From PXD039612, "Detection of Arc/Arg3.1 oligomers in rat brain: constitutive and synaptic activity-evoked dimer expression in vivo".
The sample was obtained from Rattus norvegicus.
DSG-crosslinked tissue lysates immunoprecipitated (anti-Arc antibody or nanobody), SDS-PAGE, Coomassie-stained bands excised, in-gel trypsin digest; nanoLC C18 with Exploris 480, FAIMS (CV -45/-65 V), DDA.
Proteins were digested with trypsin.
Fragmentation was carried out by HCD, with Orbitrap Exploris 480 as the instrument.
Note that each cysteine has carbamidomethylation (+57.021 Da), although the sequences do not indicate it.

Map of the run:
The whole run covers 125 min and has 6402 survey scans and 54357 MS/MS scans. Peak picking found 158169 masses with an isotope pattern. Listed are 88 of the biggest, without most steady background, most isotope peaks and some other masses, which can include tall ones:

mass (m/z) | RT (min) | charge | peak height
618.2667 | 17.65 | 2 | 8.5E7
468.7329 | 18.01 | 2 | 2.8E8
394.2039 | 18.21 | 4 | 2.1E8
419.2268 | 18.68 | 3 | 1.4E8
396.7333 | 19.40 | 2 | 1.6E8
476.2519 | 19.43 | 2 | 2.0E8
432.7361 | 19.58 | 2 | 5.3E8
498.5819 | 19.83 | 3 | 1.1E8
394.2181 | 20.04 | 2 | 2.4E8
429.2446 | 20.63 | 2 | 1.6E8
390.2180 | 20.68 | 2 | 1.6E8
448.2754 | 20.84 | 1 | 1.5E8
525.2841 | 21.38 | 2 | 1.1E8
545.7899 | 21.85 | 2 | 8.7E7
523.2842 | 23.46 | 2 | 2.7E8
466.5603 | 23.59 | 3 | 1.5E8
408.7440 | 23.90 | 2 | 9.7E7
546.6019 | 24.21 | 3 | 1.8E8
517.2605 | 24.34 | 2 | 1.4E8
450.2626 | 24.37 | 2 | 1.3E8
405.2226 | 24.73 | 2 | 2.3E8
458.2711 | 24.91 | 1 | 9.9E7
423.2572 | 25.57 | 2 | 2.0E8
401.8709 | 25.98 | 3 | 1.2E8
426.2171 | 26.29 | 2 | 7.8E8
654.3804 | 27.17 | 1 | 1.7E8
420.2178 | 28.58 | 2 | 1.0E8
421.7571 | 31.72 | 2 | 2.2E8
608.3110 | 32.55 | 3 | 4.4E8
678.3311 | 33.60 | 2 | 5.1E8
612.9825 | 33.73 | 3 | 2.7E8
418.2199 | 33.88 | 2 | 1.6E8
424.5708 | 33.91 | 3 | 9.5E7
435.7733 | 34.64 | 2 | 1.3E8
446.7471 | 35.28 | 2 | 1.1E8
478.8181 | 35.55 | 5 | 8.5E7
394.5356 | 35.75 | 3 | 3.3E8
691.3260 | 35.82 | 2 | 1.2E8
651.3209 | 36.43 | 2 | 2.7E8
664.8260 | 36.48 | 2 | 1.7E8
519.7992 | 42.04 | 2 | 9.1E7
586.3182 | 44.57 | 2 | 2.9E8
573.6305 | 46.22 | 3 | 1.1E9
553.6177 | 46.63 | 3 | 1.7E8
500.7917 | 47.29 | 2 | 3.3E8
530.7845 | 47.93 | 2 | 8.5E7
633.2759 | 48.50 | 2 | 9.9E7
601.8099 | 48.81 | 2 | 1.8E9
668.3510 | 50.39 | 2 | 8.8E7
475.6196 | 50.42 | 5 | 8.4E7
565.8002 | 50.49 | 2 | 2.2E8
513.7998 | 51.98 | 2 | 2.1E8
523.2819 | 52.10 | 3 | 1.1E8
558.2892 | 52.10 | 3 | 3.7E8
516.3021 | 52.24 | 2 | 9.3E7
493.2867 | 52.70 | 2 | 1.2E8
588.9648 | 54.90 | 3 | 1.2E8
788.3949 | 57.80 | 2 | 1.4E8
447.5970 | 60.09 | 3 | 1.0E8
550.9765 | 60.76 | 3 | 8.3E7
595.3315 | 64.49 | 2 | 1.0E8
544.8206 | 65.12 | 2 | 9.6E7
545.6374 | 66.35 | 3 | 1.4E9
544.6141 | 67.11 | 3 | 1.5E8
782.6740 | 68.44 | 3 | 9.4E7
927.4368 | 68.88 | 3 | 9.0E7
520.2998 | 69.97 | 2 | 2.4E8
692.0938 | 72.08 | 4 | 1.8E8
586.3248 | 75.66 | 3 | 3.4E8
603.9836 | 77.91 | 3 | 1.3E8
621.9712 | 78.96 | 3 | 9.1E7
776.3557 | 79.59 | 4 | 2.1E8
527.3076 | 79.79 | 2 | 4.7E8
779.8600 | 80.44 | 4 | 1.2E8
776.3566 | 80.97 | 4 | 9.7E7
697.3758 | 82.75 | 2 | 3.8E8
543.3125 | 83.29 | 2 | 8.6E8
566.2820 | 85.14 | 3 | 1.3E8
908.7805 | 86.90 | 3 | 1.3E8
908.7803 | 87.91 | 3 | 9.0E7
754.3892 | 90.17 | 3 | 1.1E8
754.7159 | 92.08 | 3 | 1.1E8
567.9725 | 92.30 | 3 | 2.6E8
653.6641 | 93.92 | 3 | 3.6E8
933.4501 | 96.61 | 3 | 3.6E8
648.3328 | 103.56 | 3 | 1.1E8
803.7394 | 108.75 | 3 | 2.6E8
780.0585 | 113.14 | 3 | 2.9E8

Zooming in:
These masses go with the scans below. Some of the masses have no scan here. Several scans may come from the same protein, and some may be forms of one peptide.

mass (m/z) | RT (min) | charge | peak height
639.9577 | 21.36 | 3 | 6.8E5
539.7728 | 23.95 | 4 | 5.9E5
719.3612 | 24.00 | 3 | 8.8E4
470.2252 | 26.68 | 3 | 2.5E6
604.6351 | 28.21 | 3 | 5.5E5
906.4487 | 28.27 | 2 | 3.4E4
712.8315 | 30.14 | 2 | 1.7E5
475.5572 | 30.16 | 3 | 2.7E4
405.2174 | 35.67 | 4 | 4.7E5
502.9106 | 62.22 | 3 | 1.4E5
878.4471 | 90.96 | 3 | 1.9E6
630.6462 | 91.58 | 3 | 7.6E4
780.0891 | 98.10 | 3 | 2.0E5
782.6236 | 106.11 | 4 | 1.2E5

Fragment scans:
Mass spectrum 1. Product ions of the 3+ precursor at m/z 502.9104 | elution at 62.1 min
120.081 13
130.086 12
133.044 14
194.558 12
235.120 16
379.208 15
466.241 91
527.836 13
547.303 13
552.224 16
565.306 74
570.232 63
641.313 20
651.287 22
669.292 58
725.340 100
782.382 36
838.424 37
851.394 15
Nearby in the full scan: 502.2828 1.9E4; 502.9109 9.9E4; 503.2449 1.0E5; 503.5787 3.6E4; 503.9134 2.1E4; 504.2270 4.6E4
Suggested sequence: HPGDYVLCVSFGR, secure, 99%
Source protein: Megakaryocyte-associated tyrosine-protein kinase (Matk, P41243)
Marked peaks: 120.081: Imm-F; 133.044: Imm-C(cam); 235.120: b2+; 379.208: y3+; 466.241: y4+; 547.303: y5-H2O+; 552.224: b5-H2O+; 565.306: y5+; 570.232: b5+; 651.287: b6-H2O+; 669.292: b6+; 725.340: y6+; 782.382: b7+; 838.424: y7+

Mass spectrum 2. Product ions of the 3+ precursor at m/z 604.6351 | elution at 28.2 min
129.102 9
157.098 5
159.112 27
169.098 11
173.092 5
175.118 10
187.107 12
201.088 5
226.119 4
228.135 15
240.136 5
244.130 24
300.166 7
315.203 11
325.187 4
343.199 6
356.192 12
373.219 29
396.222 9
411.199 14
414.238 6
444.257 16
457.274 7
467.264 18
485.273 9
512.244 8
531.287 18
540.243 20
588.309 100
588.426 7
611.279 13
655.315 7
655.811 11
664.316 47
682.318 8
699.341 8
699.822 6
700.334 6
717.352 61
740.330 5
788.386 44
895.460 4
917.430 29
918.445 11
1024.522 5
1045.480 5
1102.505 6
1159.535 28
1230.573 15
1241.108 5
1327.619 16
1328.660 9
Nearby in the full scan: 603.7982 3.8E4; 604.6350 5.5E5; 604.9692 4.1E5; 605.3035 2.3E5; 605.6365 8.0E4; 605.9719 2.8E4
Suggested sequence: SVGVAAPAGGQEAEGSAPTR, secure, 99%
Source protein: Megakaryocyte-associated tyrosine-protein kinase (Matk, P41243)
Marked peaks: 129.102: int VG-CO; 157.098: int VG; 159.112: a2+; 169.098: b2-H2O+; 173.092: int EA-CO; 175.118: y1+; 187.107: b2+; 201.088: int EA; 226.119: b3-H2O+; 228.135: int GVA; 240.136: int AAP; 244.130: b3+; 315.203: a4+; 325.187: b4-H2O+; 343.199: b4+; 356.192: y3-NH3+; 373.219: y3+; 396.222: b5-H2O+; 411.199: int PAGGQ; 414.238: b5+; 444.257: y4+; 457.274: a6+; 467.264: b6-H2O+; 485.273: b6+; 531.287: y5+; 540.243: int PAGGQE; 588.309: y6+; 655.315: y14-H2O++; 655.811: y14-NH3++; 664.316: y14++; 699.341: y7-H2O+; 699.822: y15++; 700.334: y7-NH3+; 717.352: y7+; 788.386: y8+; 895.460: b11+; 917.430: y9+; 1024.522: b12+; 1045.480: y10+; 1102.505: y11+; 1159.535: y12+; 1230.573: y13+; 1327.619: y14+

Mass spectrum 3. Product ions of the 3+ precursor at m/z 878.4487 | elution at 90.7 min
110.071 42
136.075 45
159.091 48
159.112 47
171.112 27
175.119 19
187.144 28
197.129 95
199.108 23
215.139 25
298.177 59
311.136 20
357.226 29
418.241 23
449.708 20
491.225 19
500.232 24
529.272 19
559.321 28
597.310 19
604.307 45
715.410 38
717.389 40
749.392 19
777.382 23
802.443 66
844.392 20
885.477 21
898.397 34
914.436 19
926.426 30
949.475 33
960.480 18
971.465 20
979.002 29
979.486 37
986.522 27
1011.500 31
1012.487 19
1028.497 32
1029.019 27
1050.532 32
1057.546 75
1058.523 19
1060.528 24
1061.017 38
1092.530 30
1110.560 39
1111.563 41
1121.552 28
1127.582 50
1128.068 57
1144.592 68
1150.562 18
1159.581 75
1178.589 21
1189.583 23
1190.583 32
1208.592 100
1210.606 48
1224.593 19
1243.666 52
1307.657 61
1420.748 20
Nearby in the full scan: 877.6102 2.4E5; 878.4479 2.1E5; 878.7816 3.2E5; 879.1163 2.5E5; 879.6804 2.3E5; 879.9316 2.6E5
Suggested sequence: no reliable match

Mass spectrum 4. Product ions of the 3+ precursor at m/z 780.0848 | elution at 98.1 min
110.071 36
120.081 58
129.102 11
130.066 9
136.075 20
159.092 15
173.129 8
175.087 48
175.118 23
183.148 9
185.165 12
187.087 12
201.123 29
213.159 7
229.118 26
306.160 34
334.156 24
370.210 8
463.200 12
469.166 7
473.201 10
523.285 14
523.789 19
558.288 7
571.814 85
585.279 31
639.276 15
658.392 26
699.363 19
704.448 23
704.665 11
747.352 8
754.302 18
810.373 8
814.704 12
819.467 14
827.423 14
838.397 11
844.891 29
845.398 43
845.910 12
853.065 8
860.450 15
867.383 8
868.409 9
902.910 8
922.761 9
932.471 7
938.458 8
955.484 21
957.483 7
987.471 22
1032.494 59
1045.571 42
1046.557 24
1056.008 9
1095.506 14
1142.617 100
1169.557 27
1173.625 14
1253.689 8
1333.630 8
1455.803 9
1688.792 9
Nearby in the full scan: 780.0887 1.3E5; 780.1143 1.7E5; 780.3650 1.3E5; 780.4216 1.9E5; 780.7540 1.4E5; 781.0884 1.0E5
Suggested sequence: ISGQEAIQQLQPPEDGLFLVR, probable, 90%
Source protein: Megakaryocyte-associated tyrosine-protein kinase (Matk, P41243)
Marked peaks: 120.081: Imm-F; 173.129: a2+; 175.118: y1+; 201.123: b2+; 370.210: int IQQ; 523.285: y9++; 523.789: y9++ isotope; 571.814: y10++; 699.363: b7+; 704.448: y6+; 819.467: y7+; 827.423: b8+; 938.458: b9-NH3+; 955.484: b9+; 1045.571: y9+; 1142.617: y10+
Probably mixed in: FWEVISDEHGIDPTGTYHGDSDLQLER [z=4] - 334.156: b2+; 463.200: b3+; 860.450: y7+; 1032.494: y9+; 1169.557: y10+; 1688.792: y15+

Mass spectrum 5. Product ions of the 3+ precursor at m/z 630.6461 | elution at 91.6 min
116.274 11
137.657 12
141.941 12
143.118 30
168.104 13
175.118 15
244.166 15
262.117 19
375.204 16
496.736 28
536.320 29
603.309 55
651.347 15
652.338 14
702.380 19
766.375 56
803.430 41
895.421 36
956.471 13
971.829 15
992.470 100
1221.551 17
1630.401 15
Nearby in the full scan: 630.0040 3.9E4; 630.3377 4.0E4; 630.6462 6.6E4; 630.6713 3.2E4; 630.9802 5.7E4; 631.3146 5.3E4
Suggested sequence: GLLGTLNDNPEDDFTLR, probable, 90%
Source protein: Sushi domain containing 2 (Susd2, A0A0G2K0Q8)
Marked peaks: 143.118: a2+; 175.118: y1+; 496.736: y8++; 536.320: y4+; 651.347: y5+; 766.375: y6+; 895.421: y7+; 992.470: y8+; 1221.551: y10+

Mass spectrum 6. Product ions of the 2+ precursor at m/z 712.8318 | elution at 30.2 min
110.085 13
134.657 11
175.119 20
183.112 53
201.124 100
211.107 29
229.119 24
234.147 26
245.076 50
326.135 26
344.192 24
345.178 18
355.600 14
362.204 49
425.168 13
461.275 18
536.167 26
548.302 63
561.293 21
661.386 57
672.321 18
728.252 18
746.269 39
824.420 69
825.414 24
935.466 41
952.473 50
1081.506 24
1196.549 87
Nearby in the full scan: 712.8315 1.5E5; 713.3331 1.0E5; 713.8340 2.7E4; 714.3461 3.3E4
Suggested sequence: EVDEQM[+31.9898]LSVQSK, probable, 90%
Source protein: a variant or close relative of Tubulin beta-2A chain (Tubb2a, P85108)
Marked peaks: 201.124: a2+; 211.107: b2-H2O+; 229.119: b2+; 234.147: y2+; 245.076: int DE; 326.135: b3-H2O+; 344.192: y3-H2O+; 345.178: y3-NH3+; 362.204: y3+; 461.275: y4+; 536.167: int DEQM[+31.9898]; 548.302: y5+; 661.386: y6+; 746.269: b6-H2O+; 824.420: y7+; 935.466: y8-NH3+; 952.473: y8+; 1081.506: y9+; 1196.549: y10+

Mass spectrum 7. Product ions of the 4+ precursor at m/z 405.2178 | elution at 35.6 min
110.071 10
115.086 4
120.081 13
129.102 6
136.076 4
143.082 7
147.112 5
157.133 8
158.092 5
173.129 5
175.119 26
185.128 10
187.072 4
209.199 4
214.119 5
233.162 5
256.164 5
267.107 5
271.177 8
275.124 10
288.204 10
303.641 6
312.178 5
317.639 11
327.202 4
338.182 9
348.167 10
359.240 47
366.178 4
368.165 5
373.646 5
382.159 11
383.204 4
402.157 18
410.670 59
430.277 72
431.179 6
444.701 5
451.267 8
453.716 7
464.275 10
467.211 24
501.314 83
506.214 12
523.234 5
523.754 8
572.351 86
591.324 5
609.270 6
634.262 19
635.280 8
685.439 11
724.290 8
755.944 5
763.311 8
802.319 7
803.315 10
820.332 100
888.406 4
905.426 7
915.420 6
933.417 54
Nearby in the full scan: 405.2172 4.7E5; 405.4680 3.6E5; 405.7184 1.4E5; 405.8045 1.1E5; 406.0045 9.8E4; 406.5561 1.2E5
Suggested sequence: HHSSGQEGLLAAAALR, secure, 99%
Source protein: Megakaryocyte-associated tyrosine-protein kinase (Matk, P41243)
Marked peaks: 110.071: Imm-H; 115.086: int AA-CO; 143.082: int AA; 157.133: int LA-CO; 158.092: y1-NH3+; 175.119: y1+; 185.128: int LA; 187.072: int EG; 214.119: int AAA; 256.164: int LAA; 271.177: y2-NH3+; 275.124: b2+; 288.204: y2+; 317.639: b6++; 327.202: int LAAA; 359.240: y3+; 373.646: b7-NH3++; 382.159: b7++; 402.157: b8-NH3++; 410.670: b8++; 430.277: y4+; 431.179: b4-H2O+; 467.211: b9++; 501.314: y5+; 506.214: b5+; 523.754: b10++; 572.351: y6+; 634.262: b6+; 685.439: y7+; 763.311: b7+; 802.319: b8-H2O+; 820.332: b8+; 905.426: a9+; 933.417: b9+

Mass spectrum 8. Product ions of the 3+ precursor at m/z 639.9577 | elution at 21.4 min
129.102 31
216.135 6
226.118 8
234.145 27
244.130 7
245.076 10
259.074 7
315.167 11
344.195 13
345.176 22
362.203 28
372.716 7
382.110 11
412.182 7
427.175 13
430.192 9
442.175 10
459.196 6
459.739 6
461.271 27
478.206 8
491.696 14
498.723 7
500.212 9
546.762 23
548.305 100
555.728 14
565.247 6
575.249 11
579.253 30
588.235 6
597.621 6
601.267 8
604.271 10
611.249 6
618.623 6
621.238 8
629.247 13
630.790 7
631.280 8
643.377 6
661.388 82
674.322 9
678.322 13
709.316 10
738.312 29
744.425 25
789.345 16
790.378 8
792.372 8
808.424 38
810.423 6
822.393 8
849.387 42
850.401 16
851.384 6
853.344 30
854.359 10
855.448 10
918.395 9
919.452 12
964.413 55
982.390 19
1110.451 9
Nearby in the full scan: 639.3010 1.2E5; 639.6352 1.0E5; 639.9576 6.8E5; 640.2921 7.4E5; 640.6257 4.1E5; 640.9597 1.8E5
Against scan 6, this peptide measures about 493.20 Da heavier. Recurring here: scan 6's y2+, y3+, y4+, y5+ and y6+.
Suggested sequence: MSM[+31.9898]KEVDEQM[+15.9949]LSVQSK, favoured, 65%; else M[+31.9898]SMKEVDEQM[+15.9949]LSVQSK, outside chance, 20%
The site of the modification is ambiguous.
Source protein: a variant or close relative of Tubulin beta-2A chain (Tubb2a, P85108)
Marked peaks (first sequence): 129.102: y1-H2O+; 216.135: y2-H2O+; 234.145: y2+; 245.076: int DE; 315.167: int SVQ; 344.195: y3-H2O+; 345.176: y3-NH3+; 362.203: y3+; 382.110: b3+; 427.175: b7++; 459.739: y8-H2O++; 461.271: y4+; 491.696: b8++; 548.305: y5+; 555.728: b9++; 618.623: prec-CH4SO+++; 621.238: b5-H2O+; 629.247: b10++; 643.377: y6-H2O+; 661.388: y6+; 738.312: b6+; 744.425: y7-CH4SO+; 808.424: y7+; 850.401: y14++; 853.344: b7+; 919.452: y8-NH3+; 982.390: b8+; 1110.451: b9+

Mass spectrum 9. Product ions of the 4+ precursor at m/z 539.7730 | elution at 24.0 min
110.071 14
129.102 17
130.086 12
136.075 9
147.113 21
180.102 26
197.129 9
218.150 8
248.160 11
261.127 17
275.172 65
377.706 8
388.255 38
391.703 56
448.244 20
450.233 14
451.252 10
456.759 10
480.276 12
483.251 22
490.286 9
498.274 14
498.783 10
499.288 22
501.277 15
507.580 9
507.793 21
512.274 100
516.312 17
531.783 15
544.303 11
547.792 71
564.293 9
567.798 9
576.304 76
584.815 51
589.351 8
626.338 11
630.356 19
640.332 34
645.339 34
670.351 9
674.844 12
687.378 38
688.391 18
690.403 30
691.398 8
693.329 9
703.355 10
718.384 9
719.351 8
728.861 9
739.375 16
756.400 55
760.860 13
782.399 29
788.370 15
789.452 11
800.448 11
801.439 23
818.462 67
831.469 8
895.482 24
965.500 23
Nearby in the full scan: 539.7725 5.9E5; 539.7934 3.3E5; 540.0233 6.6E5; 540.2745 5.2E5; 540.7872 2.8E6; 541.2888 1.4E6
Suggested sequence: M[+15.9949]REIVHIQAGQCGNQIGTK, secure, 99%
Source protein: a variant or close relative of Tubulin beta-2A chain (Tubb2a, P85108)
Marked peaks: 110.071: Imm-H; 129.102: y1-H2O+; 130.086: y1-NH3+; 147.113: y1+; 248.160: y2+; 391.703: b6++; 448.244: b7++; 512.274: b8++; 547.792: b9++; 576.304: b10++; 640.332: b11++; 645.339: b5+; 670.351: y18+++; 782.399: b6+; 895.482: b7+

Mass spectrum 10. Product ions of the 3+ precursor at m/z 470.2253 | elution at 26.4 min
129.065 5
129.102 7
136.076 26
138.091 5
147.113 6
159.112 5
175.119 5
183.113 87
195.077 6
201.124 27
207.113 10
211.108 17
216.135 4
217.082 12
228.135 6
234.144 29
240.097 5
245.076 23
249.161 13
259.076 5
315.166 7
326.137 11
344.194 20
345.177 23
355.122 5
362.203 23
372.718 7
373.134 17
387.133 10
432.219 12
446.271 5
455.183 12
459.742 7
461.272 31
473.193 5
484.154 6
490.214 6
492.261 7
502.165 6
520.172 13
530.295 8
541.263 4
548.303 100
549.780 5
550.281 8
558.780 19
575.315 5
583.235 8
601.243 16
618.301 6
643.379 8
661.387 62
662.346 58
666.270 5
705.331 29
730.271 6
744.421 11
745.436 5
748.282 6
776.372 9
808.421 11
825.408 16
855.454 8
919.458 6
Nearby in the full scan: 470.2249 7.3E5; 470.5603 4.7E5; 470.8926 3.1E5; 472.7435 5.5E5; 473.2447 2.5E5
Against scan 6, the neutral mass is about 15.99 Da lighter. Recurring here: scan 6's y2+, y3+, y4+, y5+ and y6+. Shifted by that mass: that scan's y7+ to 808.421.
Suggested sequence: EVDEQM[+15.9949]LSVQSK, secure, 99%
Source protein: a variant or close relative of Tubulin beta-2A chain (Tubb2a, P85108)
Marked peaks: 129.102: y1-H2O+; 147.113: y1+; 201.124: a2+; 211.108: b2-H2O+; 216.135: y2-H2O+; 217.082: int DE-CO; 228.135: int VQ; 234.144: y2+; 245.076: int DE; 315.166: int SVQ; 326.137: b3-H2O+; 344.194: y3-H2O+; 345.177: y3-NH3+; 355.122: int DEQ-H2O; 362.203: y3+; 373.134: int DEQ; 455.183: b4-H2O+; 459.742: y8-H2O++; 461.272: y4+; 473.193: b4+; 520.172: int DEQM[+15.9949]; 530.295: y5-H2O+; 548.303: y5+; 583.235: b5-H2O+; 601.243: b5+; 643.379: y6-H2O+; 661.387: y6+; 730.271: b6-H2O+; 744.421: y7-CH4SO+; 748.282: b6+; 808.421: y7+; 919.458: y8-NH3+
Probably mixed in: LYSESLAR [z=2] - 175.119: y1+; 446.271: y4+; 575.315: y5+; 662.346: y6+; 825.408: y7+

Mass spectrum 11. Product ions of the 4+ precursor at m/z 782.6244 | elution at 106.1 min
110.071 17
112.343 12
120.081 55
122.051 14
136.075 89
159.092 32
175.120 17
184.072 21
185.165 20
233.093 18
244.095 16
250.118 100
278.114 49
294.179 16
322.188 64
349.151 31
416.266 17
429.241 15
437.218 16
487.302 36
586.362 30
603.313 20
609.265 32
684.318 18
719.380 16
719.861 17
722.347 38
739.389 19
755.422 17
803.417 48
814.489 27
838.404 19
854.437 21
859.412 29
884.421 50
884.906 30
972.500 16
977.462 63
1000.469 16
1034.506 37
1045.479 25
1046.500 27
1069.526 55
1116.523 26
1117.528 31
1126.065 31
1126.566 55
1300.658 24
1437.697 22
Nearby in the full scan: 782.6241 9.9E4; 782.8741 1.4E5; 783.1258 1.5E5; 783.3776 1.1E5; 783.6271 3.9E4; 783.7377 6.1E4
Suggested sequence: NYAGEQDVLALWTNDHALAWHLGDDFR, secure, 99%
Source protein: Sushi domain containing 2 (Susd2, A0A0G2K0Q8)
Marked peaks: 110.071: Imm-H; 120.081: Imm-F; 136.075: Imm-Y; 159.092: Imm-W; 175.120: y1+; 244.095: int QD; 250.118: a2+; 278.114: b2+; 322.188: y2+; 349.151: b3+; 437.218: y3+; 609.265: y5+; 722.347: y6+; 859.412: y7+; 884.421: y15++; 977.462: y16++; 1045.479: y8+; 1069.526: y18++; 1116.523: y9+; 1117.528: y19-NH3++; 1126.065: y19++; 1126.566: y19++ isotope; 1300.658: y11+; 1437.697: y12+

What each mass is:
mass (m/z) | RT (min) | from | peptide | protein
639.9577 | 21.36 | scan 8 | MSM[+31.9898]KEVDEQM[+15.9949]LSVQSK (site uncertain) | a variant or close relative of Tubb2a
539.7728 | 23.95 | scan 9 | M[+15.9949]REIVHIQAGQCGNQIGTK | a variant or close relative of Tubb2a
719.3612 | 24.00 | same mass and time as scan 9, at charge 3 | M[+15.9949]REIVHIQAGQCGNQIGTK | a variant or close relative of Tubb2a
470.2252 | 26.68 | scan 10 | EVDEQM[+15.9949]LSVQSK | a variant or close relative of Tubb2a
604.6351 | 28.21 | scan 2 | SVGVAAPAGGQEAEGSAPTR | Matk
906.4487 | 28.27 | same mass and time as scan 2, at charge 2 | SVGVAAPAGGQEAEGSAPTR | Matk
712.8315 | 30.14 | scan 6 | EVDEQM[+31.9898]LSVQSK | a variant or close relative of Tubb2a
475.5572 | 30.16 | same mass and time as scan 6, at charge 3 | EVDEQM[+31.9898]LSVQSK | a variant or close relative of Tubb2a
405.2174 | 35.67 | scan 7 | HHSSGQEGLLAAAALR | Matk
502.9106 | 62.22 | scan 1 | HPGDYVLCVSFGR | Matk
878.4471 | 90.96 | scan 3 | unknown | -
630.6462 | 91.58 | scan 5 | GLLGTLNDNPEDDFTLR | Susd2
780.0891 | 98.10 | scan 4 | ISGQEAIQQLQPPEDGLFLVR | Matk
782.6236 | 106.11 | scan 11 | NYAGEQDVLALWTNDHALAWHLGDDFR | Susd2

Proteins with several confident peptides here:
- Scans 1, 2, 4 and 7: 4 peptides of Megakaryocyte-associated tyrosine-protein kinase (Matk, P41243). These scans cover residues 50-65, 86-106, 111-123 and 444-463 of its 467 residues.
- Scans 5 and 11: 2 peptides of Sushi domain containing 2 (Susd2, A0A0G2K0Q8). These scans cover residues 253-279 and 596-612 of its 825 residues.
- Scans 6, 8, 9 and 10: 3 peptides of Tubulin beta-2A chain (Tubb2a, P85108) or of its close relatives.